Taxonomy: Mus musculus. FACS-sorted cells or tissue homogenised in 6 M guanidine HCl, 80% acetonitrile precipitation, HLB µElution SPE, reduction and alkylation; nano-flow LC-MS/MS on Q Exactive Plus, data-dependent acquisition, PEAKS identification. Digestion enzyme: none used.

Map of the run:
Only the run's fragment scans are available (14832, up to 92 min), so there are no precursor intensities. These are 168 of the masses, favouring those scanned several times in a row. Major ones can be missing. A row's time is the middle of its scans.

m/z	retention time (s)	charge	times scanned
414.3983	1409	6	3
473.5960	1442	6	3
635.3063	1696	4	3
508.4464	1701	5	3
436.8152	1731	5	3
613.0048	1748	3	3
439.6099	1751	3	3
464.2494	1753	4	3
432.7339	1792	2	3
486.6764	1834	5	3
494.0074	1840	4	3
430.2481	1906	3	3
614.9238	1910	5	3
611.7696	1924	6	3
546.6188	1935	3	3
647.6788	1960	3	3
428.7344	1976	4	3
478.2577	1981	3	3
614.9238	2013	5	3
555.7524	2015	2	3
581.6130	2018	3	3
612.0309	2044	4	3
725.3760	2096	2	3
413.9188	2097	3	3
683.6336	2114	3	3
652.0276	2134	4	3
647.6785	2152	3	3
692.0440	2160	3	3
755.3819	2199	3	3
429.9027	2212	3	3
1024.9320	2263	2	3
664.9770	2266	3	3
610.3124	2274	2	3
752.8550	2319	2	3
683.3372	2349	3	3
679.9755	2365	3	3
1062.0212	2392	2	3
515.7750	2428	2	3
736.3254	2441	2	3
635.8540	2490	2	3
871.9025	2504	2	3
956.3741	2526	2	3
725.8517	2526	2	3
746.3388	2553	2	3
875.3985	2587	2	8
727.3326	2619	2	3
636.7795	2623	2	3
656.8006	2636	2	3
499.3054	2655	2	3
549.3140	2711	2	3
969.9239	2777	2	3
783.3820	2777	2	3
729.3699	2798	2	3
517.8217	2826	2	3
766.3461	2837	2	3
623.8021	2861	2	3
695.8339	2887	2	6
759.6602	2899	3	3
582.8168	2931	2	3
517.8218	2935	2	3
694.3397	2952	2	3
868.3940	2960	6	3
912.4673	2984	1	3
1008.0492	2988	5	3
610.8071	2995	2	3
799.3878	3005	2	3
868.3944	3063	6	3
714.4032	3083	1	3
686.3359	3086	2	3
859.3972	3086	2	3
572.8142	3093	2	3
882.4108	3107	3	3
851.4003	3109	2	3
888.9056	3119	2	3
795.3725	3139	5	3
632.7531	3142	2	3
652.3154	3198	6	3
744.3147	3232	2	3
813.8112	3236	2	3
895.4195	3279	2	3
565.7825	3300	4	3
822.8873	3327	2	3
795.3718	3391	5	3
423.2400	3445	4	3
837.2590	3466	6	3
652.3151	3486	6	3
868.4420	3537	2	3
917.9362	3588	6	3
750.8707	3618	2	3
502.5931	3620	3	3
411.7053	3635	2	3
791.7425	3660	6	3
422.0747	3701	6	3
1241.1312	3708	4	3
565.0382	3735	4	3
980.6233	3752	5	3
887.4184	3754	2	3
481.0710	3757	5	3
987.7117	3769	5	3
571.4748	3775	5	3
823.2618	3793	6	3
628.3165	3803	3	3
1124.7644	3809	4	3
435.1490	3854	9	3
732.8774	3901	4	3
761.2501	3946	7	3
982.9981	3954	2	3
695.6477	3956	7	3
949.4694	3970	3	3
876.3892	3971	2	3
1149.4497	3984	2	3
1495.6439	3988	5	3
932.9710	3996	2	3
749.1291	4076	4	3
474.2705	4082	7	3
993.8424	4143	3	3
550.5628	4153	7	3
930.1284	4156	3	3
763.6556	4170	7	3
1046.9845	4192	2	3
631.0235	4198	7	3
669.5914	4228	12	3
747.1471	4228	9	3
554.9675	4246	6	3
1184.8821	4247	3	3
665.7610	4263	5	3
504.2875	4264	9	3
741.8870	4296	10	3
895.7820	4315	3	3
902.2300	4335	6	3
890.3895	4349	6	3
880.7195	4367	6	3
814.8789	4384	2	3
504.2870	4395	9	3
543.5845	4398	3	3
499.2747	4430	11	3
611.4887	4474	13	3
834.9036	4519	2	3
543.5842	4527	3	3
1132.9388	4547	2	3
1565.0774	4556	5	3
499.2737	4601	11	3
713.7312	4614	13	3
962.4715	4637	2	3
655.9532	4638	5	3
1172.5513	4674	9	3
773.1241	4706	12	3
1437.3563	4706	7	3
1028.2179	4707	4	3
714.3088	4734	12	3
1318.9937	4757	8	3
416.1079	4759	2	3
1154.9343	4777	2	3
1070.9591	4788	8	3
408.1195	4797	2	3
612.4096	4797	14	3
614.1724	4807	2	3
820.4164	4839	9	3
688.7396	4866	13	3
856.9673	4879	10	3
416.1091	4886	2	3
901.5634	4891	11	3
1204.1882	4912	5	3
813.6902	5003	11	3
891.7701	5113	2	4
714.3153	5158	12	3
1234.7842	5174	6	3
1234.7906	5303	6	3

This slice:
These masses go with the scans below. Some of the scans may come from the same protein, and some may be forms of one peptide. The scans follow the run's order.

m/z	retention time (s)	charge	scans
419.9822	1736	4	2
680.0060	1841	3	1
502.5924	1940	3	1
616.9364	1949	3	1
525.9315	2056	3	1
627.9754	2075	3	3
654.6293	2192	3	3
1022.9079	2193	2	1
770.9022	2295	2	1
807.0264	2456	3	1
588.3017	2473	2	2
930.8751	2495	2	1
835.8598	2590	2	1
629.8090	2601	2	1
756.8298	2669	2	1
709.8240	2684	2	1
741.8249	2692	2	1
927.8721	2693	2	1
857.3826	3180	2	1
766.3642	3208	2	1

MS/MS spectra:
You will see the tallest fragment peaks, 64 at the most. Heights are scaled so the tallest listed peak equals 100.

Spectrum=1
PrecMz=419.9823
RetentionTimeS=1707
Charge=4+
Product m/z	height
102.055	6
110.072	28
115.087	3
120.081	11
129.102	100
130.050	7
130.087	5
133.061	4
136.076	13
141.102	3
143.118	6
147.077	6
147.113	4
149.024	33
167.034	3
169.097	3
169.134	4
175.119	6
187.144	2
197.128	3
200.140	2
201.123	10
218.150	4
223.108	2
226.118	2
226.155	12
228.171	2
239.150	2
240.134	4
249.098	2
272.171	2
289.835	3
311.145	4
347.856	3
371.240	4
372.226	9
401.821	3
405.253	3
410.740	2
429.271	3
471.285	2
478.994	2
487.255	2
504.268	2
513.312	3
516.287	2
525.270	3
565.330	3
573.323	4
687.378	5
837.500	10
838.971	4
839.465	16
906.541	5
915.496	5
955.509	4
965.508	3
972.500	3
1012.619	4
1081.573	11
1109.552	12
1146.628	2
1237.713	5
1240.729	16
Candidates, best first:
- RKISSDLDGHPVPKQ	0.85
- KDSSIRENSLGSGKAK	0.05
The evidence is split between these peptides.
Annotation (first sequence):
immonium H: 110.072
b10: 1109.552
a10: 1081.573
y3: 372.226
y1-17: 130.050
y1: 147.077
b8: 915.496
b6: 687.378
b9: 972.500
y4: 471.285
y9-17^2: 487.255

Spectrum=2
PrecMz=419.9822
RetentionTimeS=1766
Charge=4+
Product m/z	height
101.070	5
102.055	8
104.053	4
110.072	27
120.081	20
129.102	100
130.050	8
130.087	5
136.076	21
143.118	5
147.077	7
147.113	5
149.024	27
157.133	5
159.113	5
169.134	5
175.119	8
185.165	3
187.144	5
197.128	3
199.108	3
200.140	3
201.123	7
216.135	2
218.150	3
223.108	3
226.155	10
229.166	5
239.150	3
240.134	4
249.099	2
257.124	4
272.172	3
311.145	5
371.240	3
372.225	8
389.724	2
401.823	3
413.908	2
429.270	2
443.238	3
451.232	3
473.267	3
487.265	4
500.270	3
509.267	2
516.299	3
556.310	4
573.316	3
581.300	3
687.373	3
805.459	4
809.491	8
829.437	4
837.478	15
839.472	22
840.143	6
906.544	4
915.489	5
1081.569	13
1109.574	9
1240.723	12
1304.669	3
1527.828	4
Same precursor as scan 1. Recurring here: scan 1's b6, b8, b10, y1 and y3.
Candidates, best first:
- RKISSDLDGHPVPKQ	0.70
Annotation:
immonium H: 110.072
b10: 1109.574
y1-17: 130.050
y3: 372.225
y1: 147.077
immonium Q: 101.070
b8: 915.489
y9-17^2: 487.265
b6: 687.373

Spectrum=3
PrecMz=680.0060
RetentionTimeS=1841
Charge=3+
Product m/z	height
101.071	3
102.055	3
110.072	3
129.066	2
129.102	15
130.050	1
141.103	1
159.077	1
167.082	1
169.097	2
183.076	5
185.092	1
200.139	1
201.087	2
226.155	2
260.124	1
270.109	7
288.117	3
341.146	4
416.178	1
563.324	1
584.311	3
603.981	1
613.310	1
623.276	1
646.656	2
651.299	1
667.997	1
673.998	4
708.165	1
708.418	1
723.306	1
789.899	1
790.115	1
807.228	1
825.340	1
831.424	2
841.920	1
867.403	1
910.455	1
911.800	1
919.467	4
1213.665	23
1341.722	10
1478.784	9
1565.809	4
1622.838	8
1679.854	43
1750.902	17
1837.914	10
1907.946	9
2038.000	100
Candidates, best first:
- [+42.0106]-SASAGGSHQPSQSRAIPTRT	0.90
Annotation:
precursor: 2038.000
y16: 1679.854
y11: 1213.665
y17: 1750.902
y12: 1341.722
y18: 1837.914
y13: 1478.784
y15: 1622.838
b3-18: 270.109
b2-18: 183.076
precursor-18^3: 673.998
b4-18: 341.146
y18^2: 919.467
y14: 1565.809
immonium H: 110.072
a1: 102.055
immonium Q: 101.071
b3: 288.117
b2: 201.087
y16-18^2: 831.424
int AG: 129.066
a3: 260.124
y18^3: 613.310
y18-18^2: 910.455
b9: 825.340
int PS: 185.092
b1: 130.050
int PS-18: 167.082
int AS: 159.077
b5: 416.178

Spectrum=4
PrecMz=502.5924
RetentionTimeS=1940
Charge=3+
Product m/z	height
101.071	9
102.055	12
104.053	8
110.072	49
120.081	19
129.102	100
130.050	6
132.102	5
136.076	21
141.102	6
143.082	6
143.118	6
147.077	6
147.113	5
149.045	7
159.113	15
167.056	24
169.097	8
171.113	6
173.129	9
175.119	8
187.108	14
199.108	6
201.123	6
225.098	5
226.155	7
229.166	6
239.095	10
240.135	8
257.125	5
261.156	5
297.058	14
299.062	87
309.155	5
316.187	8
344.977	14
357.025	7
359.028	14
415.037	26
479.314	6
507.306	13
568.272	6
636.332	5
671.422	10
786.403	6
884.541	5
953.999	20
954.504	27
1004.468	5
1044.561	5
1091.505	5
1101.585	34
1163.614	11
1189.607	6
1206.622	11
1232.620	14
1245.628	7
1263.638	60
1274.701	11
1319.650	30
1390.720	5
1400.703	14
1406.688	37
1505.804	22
Candidates, best first:
- VSSMGC[+57.0215]NVARKPTV	0.99
Annotation:
y13: 1406.688
y10: 1101.585
y12: 1319.650
a2: 159.113
y11: 1232.620
b2: 187.108
y6: 671.422
immonium M: 104.053
b2-18: 169.097
y3: 316.187
y2-18: 201.123
y9: 1044.561
y8: 884.541

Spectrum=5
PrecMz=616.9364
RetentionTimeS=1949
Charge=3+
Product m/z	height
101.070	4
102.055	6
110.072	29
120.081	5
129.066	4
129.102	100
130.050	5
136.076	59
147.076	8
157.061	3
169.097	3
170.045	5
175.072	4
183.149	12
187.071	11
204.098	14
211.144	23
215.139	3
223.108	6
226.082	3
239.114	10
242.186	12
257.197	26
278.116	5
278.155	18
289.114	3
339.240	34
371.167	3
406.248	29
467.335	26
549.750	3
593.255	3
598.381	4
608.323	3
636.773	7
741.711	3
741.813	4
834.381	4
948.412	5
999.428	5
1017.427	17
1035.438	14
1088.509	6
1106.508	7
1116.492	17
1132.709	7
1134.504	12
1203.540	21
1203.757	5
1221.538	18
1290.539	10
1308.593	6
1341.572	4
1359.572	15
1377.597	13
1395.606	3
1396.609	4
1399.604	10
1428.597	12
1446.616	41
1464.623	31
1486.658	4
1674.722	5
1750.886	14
Candidates, best first:
- HTNWTGHGGSVSSSSYNA	0.99
Annotation:
immonium Y: 136.076
b15-18: 1464.623
immonium H: 110.072
b12-18: 1203.540
b12: 1221.538
b11-18: 1116.492
b10-18: 1017.427
y2: 204.098
b10: 1035.438
b14-18: 1377.597
b11: 1134.504
y2-17: 187.071
b2: 239.114
a11: 1106.508
b13: 1308.593
b9: 948.412
b14 iso1: 1396.609
b15^2: 741.813
b14: 1395.606

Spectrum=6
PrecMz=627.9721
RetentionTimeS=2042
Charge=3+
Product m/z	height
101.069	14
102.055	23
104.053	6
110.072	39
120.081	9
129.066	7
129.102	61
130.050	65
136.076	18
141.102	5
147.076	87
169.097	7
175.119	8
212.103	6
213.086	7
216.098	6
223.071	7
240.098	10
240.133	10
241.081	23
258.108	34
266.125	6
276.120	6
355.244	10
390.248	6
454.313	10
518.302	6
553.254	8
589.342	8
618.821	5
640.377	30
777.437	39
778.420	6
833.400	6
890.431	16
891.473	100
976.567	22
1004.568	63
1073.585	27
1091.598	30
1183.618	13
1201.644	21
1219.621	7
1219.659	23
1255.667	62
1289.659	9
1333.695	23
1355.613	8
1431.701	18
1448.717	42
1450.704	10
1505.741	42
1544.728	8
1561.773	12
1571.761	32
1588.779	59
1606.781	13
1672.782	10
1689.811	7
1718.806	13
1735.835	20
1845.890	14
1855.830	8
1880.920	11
Candidates, best first:
- RVVVGEHNLSQNDGTEQ	0.99
Annotation:
b8: 891.473
y1: 147.076
y1-17: 130.050
b9: 1004.568
b15-18: 1588.779
b14: 1505.741
b13: 1448.717
b7: 777.437
immonium H: 110.072
y2-18: 258.108
b10: 1091.598
b6: 640.377
b10-18: 1073.585
immonium E: 102.055
b12: 1333.695
b11: 1219.659
a9: 976.567
b11-18: 1201.644
b16: 1735.835
b13-17: 1431.701
b16-17: 1718.806
b15: 1606.781
b3: 355.244
b4: 454.313
b2-17^2: 120.081
y1-18: 129.066
int SQ: 216.098
y2: 276.120

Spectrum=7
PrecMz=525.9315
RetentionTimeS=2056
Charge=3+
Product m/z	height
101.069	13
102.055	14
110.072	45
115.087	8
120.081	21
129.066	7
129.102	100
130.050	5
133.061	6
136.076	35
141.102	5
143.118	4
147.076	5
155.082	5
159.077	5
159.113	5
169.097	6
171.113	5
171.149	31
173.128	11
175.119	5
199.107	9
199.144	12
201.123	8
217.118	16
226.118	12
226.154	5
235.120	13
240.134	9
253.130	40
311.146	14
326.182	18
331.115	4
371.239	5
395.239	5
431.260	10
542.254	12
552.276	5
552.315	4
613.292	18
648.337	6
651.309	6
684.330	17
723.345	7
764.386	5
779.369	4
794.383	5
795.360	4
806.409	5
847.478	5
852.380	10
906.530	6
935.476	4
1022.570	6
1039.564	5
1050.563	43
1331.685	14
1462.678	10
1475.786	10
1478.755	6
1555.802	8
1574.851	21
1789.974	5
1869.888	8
Candidates, best first:
- ISKSGYQQAASEHGL	0.99
Annotation:
immonium H: 110.072
immonium Y: 136.076
y6: 613.292
y3: 326.182
y7: 684.330
immonium E: 102.055
y5: 542.254
a2: 173.128
y14: 1462.678
b2: 201.123
y14-17^2: 723.345
y8-18: 794.383
b11-18^2: 552.276
b7: 764.386
y2-18: 171.113
y8-17: 795.360

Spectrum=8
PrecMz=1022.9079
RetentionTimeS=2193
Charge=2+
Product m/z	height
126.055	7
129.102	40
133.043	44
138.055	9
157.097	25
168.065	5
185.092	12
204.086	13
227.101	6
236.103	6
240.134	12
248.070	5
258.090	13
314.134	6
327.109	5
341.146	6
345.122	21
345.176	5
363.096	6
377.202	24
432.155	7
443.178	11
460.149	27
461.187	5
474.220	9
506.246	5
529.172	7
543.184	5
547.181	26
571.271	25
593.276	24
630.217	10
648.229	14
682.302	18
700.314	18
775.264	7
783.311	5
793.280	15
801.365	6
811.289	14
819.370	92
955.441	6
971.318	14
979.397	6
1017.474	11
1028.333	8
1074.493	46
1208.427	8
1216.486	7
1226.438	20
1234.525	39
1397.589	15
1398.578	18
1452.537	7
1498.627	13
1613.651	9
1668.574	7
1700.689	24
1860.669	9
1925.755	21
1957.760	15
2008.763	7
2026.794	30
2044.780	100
Candidates, best first:
- SPC[+57.0215]SDTYC[+57.0215]GPTPESEKET	0.99
Annotation:
y7: 819.370
y10: 1074.493
immonium C(cam): 133.043
y11: 1234.525
int PC[+57.0215]SD: 460.149
b5: 547.181
int PESEK: 571.271
a2: 157.097
y3: 377.202
y5: 593.276
y15: 1700.689
b3: 345.122
b17: 1925.755
b11: 1226.438
int PESEKE: 700.314
b7-18: 793.280
y12: 1397.589
y17: 1957.760
b8: 971.318
b6: 648.229
b7: 811.289
y13: 1498.627
int PC[+57.0215]: 258.090
b2: 185.092
int PESE: 443.178
y9: 1017.474
b6-18: 630.217
y14: 1613.651
int ESEK: 474.220
b11-18: 1208.427
b9: 1028.333
b5-18: 529.172
b4: 432.155
b13: 1452.537
int PE: 227.101
y7-18: 801.365
int C[+57.0215]SD: 363.096
int PES: 314.134
y17^2: 979.397
b3-18: 327.109
y4: 506.246
int C[+57.0215]S: 248.070
int SEK: 345.176

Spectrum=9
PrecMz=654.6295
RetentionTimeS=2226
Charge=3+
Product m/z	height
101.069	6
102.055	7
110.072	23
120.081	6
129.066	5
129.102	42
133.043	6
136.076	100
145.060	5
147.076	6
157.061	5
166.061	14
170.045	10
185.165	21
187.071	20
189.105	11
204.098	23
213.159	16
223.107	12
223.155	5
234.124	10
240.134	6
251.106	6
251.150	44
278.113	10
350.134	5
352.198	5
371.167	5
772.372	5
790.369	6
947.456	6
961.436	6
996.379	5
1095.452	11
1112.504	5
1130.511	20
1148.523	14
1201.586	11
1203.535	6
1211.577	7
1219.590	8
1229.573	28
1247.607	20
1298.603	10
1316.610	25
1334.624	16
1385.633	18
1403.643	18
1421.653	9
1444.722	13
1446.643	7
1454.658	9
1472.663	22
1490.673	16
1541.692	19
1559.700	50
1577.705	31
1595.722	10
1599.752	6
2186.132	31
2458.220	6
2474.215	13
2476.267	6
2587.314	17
Compared with scan 5, this peptide measures about 113.08 Da heavier. Shared peaks include scan 5's y2. Moved by the same mass: scan 5's b2 to 352.198 (b3 here), b10 to 1148.523 (b11 here), b12 to 1334.624 (b13 here), b13 to 1421.653 (b14 here).
Candidates, best first:
- IHTNWTGHGGSVSSSSYNA	0.99
Annotation:
immonium Y: 136.076
b2: 251.150
b16-18: 1577.705
b12-18: 1229.573
b13-18: 1316.610
y2: 204.098
immonium H: 110.072
y2-17: 187.071
b11-18: 1130.511
b14-18: 1403.643
b13: 1334.624
b15-18: 1490.673
b11: 1148.523
b16: 1595.722
int YN: 278.113
b14: 1421.653
b8: 947.456
y3-17: 350.134
b3: 352.198
int GS: 145.060
a2: 223.155

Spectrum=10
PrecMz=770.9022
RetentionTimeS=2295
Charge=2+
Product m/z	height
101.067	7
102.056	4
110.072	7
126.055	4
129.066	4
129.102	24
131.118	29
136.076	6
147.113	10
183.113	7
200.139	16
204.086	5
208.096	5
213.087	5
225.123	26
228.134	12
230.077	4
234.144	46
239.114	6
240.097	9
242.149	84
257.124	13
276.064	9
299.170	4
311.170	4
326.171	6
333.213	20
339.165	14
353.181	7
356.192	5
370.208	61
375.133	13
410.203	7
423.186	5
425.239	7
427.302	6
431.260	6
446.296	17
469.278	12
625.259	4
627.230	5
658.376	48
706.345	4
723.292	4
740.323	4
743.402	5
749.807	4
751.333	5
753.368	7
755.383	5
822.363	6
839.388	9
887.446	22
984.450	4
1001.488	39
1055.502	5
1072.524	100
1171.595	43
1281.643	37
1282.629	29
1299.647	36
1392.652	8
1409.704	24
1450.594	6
Candidates, best first:
- IQQVANDNPDLVSK	0.99
Annotation:
y10: 1072.524
b2: 242.149
b3: 370.208
y6: 658.376
y2: 234.144
y11: 1171.595
y9: 1001.488
y12-18: 1281.643
y12: 1299.647
y12-17: 1282.629
b2-17: 225.123
y1-18: 129.102
y13-18: 1409.704
y8: 887.446
y3: 333.213
y4: 446.296
int QV-28: 200.139
int QQ: 257.124
int QV: 228.134
b4: 469.278
y1: 147.113
b3-17: 353.181
int PDLV: 425.239
int PDL: 326.171
int QQV: 356.192
y10-17: 1055.502
int PD: 213.087
int ND: 230.077
int QVA: 299.170

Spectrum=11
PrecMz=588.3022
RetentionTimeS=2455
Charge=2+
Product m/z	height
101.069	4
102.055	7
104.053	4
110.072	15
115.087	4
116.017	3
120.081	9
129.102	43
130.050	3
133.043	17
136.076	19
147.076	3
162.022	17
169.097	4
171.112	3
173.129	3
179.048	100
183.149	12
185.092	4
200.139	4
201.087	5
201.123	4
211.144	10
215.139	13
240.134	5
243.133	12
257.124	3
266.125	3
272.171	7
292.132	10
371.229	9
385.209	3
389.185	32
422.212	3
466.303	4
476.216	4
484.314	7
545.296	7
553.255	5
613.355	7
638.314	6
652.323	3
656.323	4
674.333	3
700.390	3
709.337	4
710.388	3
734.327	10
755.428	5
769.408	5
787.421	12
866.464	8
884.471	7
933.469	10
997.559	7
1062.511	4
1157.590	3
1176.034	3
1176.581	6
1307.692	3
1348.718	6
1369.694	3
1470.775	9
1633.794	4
Candidates, best first:
- IEKIESSPLC[+57.0215]	0.99
Annotation:
y1: 179.048
y3: 389.185
immonium C(cam): 133.043
a2: 215.139
b7: 787.421
b2: 243.133
int PL-28: 183.149
int PL: 211.144
y2: 292.132
y8: 933.469
b3: 371.229
b8-18: 866.464
immonium E: 102.055
b9: 997.559
b8: 884.471
b5: 613.355
b4: 484.314
b7-18: 769.408
y4: 476.216
b4-18: 466.303
y9: 1062.511
int SP: 185.092
b7-18^2: 385.209
b6: 700.390
Further peaks fit a co-eluting peptide: HQGVMVGMGQKDSYVGDEAQSK [z=4] - b2 266.125, b4 422.212, b5 553.255, b6 652.323, y7 734.327

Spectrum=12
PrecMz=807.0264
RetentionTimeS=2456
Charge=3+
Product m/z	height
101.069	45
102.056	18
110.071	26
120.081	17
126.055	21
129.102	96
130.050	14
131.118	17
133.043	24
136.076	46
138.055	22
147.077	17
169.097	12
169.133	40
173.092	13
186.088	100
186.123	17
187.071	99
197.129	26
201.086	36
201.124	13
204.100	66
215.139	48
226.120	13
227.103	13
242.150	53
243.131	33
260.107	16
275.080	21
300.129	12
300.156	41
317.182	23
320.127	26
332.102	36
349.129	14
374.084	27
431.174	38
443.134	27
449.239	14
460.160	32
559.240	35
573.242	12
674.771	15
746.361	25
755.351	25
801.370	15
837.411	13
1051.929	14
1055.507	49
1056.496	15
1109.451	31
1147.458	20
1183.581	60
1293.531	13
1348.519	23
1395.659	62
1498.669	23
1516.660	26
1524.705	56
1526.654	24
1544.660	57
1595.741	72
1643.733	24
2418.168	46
Candidates, best first:
- LEGGKDSC[+57.0215]QGDSGGPVVC[+57.0215]NGQLQG	0.90
Annotation:
y2-18: 186.088
y2-17: 187.071
y2: 204.100
b16: 1544.660
a2: 215.139
immonium Q: 101.069
b3: 300.156
int C[+57.0215]NG: 332.102
b2: 243.131
int C[+57.0215]NGQ: 460.160
a16: 1516.660
b17: 1643.733
immonium C(cam): 133.043
b16-18: 1526.654
b14: 1348.519
y3: 317.182
b11: 1147.458
immonium E: 102.056
b14^2: 674.771
b21^2: 1051.929
int NGQ: 300.129

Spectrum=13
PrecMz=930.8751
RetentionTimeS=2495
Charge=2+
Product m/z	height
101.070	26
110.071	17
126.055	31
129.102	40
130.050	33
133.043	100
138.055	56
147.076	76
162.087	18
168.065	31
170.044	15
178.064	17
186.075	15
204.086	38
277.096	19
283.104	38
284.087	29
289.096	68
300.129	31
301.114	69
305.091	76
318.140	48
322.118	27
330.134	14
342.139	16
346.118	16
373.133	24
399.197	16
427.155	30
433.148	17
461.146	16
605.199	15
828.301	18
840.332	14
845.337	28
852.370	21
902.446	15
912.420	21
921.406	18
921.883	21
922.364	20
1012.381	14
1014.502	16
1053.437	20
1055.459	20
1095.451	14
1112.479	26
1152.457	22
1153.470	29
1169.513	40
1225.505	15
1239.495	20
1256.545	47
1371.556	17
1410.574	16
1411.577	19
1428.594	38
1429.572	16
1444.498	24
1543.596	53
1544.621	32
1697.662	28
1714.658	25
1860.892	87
Candidates, best first:
- SGC[+57.0215]QGDSGGPLHC[+57.0215]MVNGQ	0.99
Annotation:
immonium C(cam): 133.043
y1: 147.076
b3: 305.091
y3-17: 301.114
int C[+57.0215]Q: 289.096
b15: 1543.596
y3: 318.140
y12: 1256.545
y11: 1169.513
y14: 1428.594
y1-17: 130.050
y3-18: 300.129
b12: 1153.470
y7: 845.337
b17-17: 1697.662
immonium Q: 101.070
y10: 1112.479
b17: 1714.658
precursor-18^2: 921.883
precursor-17^2: 922.364
y9: 1055.459
a3: 277.096
y14-17: 1411.577
y7-17: 828.301
immonium H: 110.071
b4: 433.148
y13: 1371.556
int GC[+57.0215]Q: 346.118
int C[+57.0215]QGD: 461.146
y14-18: 1410.574
y4-18: 399.197
b6: 605.199
y10-17: 1095.451

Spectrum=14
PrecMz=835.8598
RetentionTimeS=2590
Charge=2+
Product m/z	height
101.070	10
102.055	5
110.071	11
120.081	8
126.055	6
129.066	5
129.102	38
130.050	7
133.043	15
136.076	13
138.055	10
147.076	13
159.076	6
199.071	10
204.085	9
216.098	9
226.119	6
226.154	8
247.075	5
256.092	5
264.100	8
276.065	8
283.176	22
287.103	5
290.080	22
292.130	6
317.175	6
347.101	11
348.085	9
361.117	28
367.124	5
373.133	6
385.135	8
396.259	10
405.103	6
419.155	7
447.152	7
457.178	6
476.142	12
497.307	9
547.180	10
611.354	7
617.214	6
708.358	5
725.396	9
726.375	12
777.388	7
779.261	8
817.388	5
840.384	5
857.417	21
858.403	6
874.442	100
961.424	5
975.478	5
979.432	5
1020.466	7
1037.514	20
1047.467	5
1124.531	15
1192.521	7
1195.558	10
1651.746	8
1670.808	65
Candidates, best first:
- ADC[+57.0215]EASYPGKITNNM	0.99
Annotation:
y8: 874.442
y3-17: 361.117
int PGK: 283.176
y8-17: 857.417
y9: 1037.514
y10: 1124.531
immonium C(cam): 133.043
immonium Y: 136.076
b4: 476.142
b3: 347.101
int PGKI: 396.259
b5: 547.180
y11: 1195.558
int PGKIT: 497.307
y2: 264.100
b7-18: 779.261
y9-17: 1020.466
y7: 777.388
b11: 1192.521
a2: 159.076
int DC[+57.0215]E: 405.103
immonium E: 102.055
y2-17: 247.075

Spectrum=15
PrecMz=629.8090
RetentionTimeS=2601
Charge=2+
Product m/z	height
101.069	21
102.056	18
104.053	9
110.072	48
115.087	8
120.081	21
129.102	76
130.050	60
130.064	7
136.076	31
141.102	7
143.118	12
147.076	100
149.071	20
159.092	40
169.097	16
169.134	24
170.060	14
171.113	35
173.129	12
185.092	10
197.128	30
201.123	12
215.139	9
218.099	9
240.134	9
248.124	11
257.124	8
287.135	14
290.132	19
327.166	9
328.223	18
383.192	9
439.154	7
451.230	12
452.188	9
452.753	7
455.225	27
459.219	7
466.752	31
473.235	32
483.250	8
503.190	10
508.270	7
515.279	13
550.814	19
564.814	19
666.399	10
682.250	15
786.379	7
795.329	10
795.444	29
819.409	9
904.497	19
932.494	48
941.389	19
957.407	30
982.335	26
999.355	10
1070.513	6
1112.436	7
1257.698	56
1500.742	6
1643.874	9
Candidates, best first:
- VALPSSC[+57.0215]APAGTQ	0.90
Annotation:
y1: 147.076
y1-17: 130.050
b2: 171.113
y5: 473.235
y10-18: 957.407
y5-18: 455.225
y3-18: 287.135
a2: 143.118
y2: 248.124
int PSSC[+57.0215]A: 503.190
int PAGT: 327.166
int APA: 240.134
b8: 786.379

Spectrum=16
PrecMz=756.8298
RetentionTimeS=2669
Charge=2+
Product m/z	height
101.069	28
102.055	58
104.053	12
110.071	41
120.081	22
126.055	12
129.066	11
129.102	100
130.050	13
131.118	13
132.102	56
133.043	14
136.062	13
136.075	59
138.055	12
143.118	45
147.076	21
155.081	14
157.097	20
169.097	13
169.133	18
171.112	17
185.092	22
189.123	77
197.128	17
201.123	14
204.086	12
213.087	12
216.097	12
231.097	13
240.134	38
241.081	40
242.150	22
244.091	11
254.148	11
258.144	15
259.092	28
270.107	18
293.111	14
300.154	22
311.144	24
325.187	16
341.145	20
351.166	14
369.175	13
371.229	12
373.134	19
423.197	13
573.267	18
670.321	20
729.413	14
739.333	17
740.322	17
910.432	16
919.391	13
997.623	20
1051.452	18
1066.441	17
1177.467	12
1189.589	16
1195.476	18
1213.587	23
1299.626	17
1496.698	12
Candidates, best first:
- EKIQDC[+57.0215]YEEEGL	0.99
Annotation:
y2: 189.123
immonium Y: 136.075
a1: 102.055
y1: 132.102
b2-18: 240.134
y3-18: 300.154
b8: 1066.441
y2-18: 171.112
b2: 258.144
immonium C(cam): 133.043
b7-18: 919.391
b3: 371.229
b9-18: 1177.467

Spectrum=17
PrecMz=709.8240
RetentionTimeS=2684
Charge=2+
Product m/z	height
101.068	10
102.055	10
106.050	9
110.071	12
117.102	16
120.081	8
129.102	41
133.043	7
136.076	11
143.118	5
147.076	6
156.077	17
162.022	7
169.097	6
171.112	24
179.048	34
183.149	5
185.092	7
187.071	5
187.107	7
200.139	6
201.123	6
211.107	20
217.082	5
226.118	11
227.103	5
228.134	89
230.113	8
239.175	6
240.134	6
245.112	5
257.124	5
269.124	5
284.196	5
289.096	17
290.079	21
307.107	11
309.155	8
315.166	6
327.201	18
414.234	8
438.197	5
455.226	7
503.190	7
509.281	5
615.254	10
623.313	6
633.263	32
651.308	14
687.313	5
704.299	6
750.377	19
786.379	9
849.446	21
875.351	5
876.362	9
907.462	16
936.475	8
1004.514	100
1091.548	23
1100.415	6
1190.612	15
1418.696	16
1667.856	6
Compared with scan 15, this peptide measures about 160.03 Da heavier. The peaks in common include scan 15's b2 and b8. Moved by the same mass: that scan's y1 to 307.107 (y2 here), y5 to 633.263 (y6 here).
Candidates, best first:
- VALPSSC[+57.0215]APAGTQC[+57.0215]	0.90
Annotation:
y1: 179.048
y6: 633.263
b2: 171.112
y2-17: 290.079
y2-18: 289.096
y2: 307.107
y6-18: 615.254
b8: 786.379
immonium C(cam): 133.043
y7: 704.299
a2: 143.118
b3: 284.196

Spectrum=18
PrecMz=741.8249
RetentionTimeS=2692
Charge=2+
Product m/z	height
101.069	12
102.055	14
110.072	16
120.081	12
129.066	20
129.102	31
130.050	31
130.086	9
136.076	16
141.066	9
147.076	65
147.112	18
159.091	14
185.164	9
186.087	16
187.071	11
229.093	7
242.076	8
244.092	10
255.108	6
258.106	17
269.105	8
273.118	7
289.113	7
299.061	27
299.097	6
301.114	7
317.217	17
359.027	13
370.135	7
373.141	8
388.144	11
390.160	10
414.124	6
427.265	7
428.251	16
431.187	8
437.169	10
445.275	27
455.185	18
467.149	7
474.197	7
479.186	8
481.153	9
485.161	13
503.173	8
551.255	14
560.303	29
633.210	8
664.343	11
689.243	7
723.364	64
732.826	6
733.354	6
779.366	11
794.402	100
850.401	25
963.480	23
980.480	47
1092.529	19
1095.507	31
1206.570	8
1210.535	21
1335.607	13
Candidates, best first:
- AGGSDDWAYDQGIK	0.99
Annotation:
y7: 794.402
y6: 723.364
y8: 980.480
y9: 1095.507
y1-18: 129.102
y5: 560.303
y4: 445.275
y10: 1210.535
b2: 129.066
y1: 147.112
y3: 317.217
y4-17: 428.251
b3: 186.087
immonium Y: 136.076
immonium W: 159.091
b6-18: 485.161
b5: 388.144
int DQ: 244.092
y1-17: 130.086
b6: 503.173
b5-18: 370.135
b4: 273.118
int DQG: 301.114
y4-18: 427.265
b4-18: 255.108
precursor-18^2: 732.826
Further peaks fit a co-eluting peptide: LGEHNIDALEGGEQ [z=2] - y1 147.076, y4 390.160, b5 551.255, b6 664.343, b7 779.366, b8 850.401, b9 963.480, b10 1092.529, b12 1206.570, b13 1335.607

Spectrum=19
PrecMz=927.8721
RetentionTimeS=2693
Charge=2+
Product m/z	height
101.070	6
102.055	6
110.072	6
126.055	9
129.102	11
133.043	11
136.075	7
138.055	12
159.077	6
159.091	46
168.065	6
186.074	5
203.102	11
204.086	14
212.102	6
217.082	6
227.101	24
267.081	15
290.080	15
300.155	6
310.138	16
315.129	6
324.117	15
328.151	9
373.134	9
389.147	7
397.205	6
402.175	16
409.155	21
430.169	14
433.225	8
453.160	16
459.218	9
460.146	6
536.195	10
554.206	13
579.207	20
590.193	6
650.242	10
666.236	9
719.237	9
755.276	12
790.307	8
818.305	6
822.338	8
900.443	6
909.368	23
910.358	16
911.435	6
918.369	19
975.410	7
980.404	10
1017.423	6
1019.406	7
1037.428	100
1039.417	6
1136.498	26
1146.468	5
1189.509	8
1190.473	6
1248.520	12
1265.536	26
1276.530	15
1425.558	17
Candidates, best first:
- DAGWC[+57.0215]EVGASRSPC[+57.0215]SDT	0.99
Annotation:
y10: 1037.428
immonium W: 159.091
y12: 1265.536
y11: 1136.498
y8: 909.368
y5: 579.207
y13: 1425.558
a4: 402.175
int C[+57.0215]E: 290.080
b12: 1276.530
b4: 430.169
y12-17: 1248.520
immonium C(cam): 133.043
y9: 980.404
b6: 719.237
y6: 666.236
y7: 822.338
b11: 1189.509
int C[+57.0215]EV: 389.147
y10-18: 1019.406
b5: 590.193
a2: 159.077
int PC[+57.0215]SD: 460.146
y1-18: 102.055
y2-18: 217.082
b7: 818.305

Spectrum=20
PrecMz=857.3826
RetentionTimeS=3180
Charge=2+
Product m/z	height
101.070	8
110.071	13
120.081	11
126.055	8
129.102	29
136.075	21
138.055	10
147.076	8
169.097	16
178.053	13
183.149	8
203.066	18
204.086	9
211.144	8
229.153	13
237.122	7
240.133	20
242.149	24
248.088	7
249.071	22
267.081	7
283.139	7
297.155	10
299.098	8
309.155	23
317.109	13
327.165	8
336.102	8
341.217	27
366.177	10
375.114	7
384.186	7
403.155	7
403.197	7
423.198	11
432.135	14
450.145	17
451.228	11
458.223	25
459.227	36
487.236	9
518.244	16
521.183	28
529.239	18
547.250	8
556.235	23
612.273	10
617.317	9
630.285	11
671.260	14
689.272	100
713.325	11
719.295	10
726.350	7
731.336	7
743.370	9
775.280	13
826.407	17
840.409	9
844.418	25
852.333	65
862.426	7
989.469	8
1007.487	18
Candidates, best first:
- TYGPGATTIYPAAGGSDD	0.90
Annotation:
y8: 689.272
y9: 852.333
y6: 521.183
b9-18: 844.418
y2: 249.071
immonium Y: 136.075
int PAA: 240.133
b6-18: 529.239
b10-18: 1007.487
int SD: 203.066
y5: 450.145
int PA: 169.097
y5-18: 432.135
y8-18: 671.260
int GGSD: 317.109
b7-18: 630.285
int PAAG: 297.155
y3: 336.102
int PGAT: 327.165
b6: 547.250
a2: 237.122
b9: 862.426
int YPAA: 403.197
b8-18: 731.336
int GPGA: 283.139
y4-18: 375.114

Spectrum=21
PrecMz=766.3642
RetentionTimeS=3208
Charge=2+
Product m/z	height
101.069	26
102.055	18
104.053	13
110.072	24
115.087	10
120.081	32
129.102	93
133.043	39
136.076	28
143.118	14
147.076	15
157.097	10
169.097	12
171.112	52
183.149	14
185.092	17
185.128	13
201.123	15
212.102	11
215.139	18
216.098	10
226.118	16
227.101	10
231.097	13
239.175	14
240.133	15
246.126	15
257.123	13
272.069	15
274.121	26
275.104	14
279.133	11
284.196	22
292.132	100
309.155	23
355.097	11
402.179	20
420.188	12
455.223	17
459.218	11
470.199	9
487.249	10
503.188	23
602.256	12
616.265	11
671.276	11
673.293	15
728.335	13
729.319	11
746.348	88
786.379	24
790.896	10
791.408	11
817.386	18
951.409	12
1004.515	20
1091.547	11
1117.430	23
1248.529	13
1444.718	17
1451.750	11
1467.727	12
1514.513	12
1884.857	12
Compared with scan 17, this peptide measures about 113.08 Da heavier. The peaks in common include scan 17's b2, b3 and b8. Shifted by that mass: scan 17's y1 to 292.132 (y2 here), y2 to 420.188 (y3 here), y6 to 746.348 (y7 here), y7 to 817.386 (y8 here).
Candidates, best first:
- VALPSSC[+57.0215]APAGTQC[+57.0215]L	0.90
Annotation:
y2: 292.132
y7: 746.348
b2: 171.112
immonium C(cam): 133.043
y2-18: 274.121
b8: 786.379
int PSSC[+57.0215]A: 503.188
b3: 284.196
y3-18: 402.179
y8: 817.386
int PAGTQ: 455.223
int PAG: 226.118
int APA: 240.133
a2: 143.118
y7-18: 728.335
y12: 1248.529
y3: 420.188
y7-17: 729.319

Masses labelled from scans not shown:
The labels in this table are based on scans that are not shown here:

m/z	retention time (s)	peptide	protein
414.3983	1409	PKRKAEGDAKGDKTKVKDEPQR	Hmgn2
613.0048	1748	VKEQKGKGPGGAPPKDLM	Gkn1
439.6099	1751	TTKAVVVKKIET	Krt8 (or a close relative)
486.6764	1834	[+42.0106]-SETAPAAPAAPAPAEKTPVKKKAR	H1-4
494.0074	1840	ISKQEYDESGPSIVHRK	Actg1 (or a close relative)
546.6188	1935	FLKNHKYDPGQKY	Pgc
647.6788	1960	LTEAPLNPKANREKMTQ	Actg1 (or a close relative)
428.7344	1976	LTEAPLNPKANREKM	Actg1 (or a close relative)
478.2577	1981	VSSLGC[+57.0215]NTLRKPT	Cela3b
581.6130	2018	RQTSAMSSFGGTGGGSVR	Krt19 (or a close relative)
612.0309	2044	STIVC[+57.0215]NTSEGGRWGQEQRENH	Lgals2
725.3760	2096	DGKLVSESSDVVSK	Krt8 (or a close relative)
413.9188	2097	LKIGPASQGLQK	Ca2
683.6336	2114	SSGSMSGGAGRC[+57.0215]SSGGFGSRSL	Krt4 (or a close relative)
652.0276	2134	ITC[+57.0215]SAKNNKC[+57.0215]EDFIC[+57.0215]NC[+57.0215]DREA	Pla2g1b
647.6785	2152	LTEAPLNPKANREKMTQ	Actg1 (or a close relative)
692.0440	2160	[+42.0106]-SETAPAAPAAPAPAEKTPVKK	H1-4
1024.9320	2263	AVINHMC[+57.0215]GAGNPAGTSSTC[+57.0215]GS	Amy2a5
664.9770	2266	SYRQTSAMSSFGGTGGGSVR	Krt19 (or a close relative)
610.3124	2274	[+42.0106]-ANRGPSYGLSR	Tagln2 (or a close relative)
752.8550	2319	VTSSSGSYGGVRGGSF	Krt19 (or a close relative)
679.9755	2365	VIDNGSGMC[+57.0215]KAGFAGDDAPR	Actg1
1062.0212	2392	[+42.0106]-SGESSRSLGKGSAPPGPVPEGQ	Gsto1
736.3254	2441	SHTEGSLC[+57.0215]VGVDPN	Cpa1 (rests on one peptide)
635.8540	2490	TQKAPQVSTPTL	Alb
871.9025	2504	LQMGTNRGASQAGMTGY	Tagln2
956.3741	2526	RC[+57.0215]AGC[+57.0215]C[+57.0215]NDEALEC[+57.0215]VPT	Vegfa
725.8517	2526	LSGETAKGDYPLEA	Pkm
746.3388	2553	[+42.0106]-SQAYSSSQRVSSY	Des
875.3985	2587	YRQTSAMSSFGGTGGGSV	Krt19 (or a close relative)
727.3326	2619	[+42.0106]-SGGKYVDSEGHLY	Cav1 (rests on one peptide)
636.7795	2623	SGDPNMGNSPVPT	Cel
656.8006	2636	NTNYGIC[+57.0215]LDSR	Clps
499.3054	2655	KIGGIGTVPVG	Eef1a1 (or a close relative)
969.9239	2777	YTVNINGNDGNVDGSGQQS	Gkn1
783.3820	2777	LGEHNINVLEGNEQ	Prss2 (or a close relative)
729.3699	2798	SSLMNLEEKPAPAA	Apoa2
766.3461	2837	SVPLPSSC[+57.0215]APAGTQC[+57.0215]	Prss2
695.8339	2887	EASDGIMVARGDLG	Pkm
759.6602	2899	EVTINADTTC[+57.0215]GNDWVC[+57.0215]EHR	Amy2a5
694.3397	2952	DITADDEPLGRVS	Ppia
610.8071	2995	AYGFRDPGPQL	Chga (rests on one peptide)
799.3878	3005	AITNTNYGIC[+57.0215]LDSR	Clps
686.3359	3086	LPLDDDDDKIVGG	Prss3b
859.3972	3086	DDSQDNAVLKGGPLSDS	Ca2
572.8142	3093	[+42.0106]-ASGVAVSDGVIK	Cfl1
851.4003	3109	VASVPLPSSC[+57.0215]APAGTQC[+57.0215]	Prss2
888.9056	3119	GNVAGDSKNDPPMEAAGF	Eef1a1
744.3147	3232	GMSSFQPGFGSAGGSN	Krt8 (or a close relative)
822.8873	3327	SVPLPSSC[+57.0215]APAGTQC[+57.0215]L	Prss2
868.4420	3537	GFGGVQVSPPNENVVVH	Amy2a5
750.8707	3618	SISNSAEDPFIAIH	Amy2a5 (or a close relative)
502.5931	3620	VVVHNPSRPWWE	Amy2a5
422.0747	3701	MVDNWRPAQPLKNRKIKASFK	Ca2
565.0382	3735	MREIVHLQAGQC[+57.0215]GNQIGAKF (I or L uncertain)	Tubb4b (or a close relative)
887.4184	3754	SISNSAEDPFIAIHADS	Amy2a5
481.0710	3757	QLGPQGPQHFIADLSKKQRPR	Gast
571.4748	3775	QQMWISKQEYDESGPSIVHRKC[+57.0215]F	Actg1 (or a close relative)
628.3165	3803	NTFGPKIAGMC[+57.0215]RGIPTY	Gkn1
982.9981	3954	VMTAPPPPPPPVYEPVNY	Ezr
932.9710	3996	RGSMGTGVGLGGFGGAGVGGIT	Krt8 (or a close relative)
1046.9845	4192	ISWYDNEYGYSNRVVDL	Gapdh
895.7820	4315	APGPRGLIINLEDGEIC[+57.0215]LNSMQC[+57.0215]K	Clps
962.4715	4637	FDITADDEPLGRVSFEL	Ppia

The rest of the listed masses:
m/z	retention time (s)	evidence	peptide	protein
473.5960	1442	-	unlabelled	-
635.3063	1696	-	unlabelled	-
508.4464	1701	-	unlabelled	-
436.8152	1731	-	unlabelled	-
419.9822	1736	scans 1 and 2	RKISSDLDGHPVPKQ	Tkt
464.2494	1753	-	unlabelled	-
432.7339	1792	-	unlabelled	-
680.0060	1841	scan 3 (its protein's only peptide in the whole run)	[+42.0106]-SASAGGSHQPSQSRAIPTRT	Eif4ebp2 (rests on one peptide)
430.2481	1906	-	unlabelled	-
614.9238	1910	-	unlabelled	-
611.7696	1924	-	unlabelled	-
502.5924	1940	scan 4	VSSMGC[+57.0215]NVARKPTV	Cela1
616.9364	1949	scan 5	HTNWTGHGGSVSSSSYNA	Pgd
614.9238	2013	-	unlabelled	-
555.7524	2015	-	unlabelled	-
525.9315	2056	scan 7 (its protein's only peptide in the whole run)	ISKSGYQQAASEHGL	Esd (rests on one peptide)
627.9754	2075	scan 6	RVVVGEHNLSQNDGTEQ	Cela1
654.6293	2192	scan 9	IHTNWTGHGGSVSSSSYNA	Pgd
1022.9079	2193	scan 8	SPC[+57.0215]SDTYC[+57.0215]GPTPESEKET	Cpb1
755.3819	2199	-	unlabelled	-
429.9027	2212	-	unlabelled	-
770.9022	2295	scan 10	IQQVANDNPDLVSK	Cpb1
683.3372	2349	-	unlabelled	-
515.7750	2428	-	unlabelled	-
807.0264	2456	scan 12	LEGGKDSC[+57.0215]QGDSGGPVVC[+57.0215]NGQLQG	Try4 (or a close relative)
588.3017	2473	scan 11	IEKIESSPLC[+57.0215]	Scgb1b2
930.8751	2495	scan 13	SGC[+57.0215]QGDSGGPLHC[+57.0215]MVNGQ	Cela1
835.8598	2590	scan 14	ADC[+57.0215]EASYPGKITNNM	Try4 (or a close relative)
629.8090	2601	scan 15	VALPSSC[+57.0215]APAGTQ	Try4 (or a close relative)
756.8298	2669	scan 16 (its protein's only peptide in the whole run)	EKIQDC[+57.0215]YEEEGL	Scgb2b2 (rests on one peptide)
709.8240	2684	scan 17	VALPSSC[+57.0215]APAGTQC[+57.0215]	Try4 (or a close relative)
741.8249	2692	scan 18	AGGSDDWAYDQGIK	Cpb1
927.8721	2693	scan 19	DAGWC[+57.0215]EVGASRSPC[+57.0215]SDT	Cpb1
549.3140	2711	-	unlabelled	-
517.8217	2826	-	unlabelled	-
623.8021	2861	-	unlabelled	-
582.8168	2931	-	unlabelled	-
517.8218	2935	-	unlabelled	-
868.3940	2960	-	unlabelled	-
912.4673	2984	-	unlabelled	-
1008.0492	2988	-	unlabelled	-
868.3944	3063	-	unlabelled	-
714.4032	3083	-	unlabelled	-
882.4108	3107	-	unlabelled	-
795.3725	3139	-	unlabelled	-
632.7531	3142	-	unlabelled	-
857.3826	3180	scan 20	TYGPGATTIYPAAGGSDD	Cpb1
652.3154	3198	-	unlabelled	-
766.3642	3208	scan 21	VALPSSC[+57.0215]APAGTQC[+57.0215]L	Try4 (or a close relative)
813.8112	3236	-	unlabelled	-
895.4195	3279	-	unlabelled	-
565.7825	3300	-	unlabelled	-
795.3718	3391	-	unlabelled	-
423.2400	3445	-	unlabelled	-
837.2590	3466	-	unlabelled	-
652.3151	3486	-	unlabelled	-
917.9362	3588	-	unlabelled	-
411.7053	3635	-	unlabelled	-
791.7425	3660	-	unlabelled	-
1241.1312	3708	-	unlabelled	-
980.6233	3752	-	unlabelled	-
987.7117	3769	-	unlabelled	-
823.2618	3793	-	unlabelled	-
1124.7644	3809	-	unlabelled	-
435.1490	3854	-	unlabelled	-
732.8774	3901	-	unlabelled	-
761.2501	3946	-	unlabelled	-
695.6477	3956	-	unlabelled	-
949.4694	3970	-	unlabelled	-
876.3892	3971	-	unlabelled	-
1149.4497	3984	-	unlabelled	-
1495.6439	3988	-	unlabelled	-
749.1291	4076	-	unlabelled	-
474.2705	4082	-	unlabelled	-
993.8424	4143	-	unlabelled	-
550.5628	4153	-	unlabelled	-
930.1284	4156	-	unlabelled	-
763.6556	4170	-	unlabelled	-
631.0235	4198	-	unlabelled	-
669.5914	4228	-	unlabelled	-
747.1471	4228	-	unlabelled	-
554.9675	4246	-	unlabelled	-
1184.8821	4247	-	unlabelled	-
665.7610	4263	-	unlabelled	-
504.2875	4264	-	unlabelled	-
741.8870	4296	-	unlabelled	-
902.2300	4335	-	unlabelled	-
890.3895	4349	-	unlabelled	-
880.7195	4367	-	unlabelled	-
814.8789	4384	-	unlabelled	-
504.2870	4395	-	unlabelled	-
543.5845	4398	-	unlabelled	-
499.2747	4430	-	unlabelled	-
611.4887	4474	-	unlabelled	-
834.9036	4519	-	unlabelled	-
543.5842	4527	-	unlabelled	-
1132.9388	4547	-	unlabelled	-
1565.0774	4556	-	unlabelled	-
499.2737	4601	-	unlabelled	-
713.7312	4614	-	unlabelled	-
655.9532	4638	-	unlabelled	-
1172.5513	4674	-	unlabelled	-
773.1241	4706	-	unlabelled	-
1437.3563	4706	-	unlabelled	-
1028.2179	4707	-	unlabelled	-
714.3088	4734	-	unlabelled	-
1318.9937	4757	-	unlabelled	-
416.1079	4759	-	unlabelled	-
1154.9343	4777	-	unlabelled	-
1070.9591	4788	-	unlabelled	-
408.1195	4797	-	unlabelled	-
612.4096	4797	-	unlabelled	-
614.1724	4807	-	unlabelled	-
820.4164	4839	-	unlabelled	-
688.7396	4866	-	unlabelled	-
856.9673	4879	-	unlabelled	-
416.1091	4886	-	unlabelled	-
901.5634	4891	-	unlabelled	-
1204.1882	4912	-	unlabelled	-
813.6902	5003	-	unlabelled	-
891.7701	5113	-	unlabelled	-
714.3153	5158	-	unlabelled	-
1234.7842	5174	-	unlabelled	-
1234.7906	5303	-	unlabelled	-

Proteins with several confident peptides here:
- Scans 4, 6 and 13: 3 peptides of Chymotrypsin-like elastase family member 1 (Cela1, Q91X79). These scans cover residues 80-96, 208-225 and 235-248 of its 266 residues.
- Scans 5 and 9: 2 peptides of 6-phosphogluconate dehydrogenase, decarboxylating (Pgd, Q9DCD0). These scans cover residues 465-483 of its 483 residues.
- Scans 8, 10, 18, 19 and 20: 5 peptides of Carboxypeptidase B (Cpb1, B2RS76). These scans cover residues 127-140, 253-281 and 345-370 of its 415 residues.
- Scans 12, 14, 15, 17 and 21: 5 peptides of Trypsin-4 (Try4, Q9R0T7). These scans cover residues 126-140, 169-183 and 189-212 of its 246 residues. Each could also come from a close relative.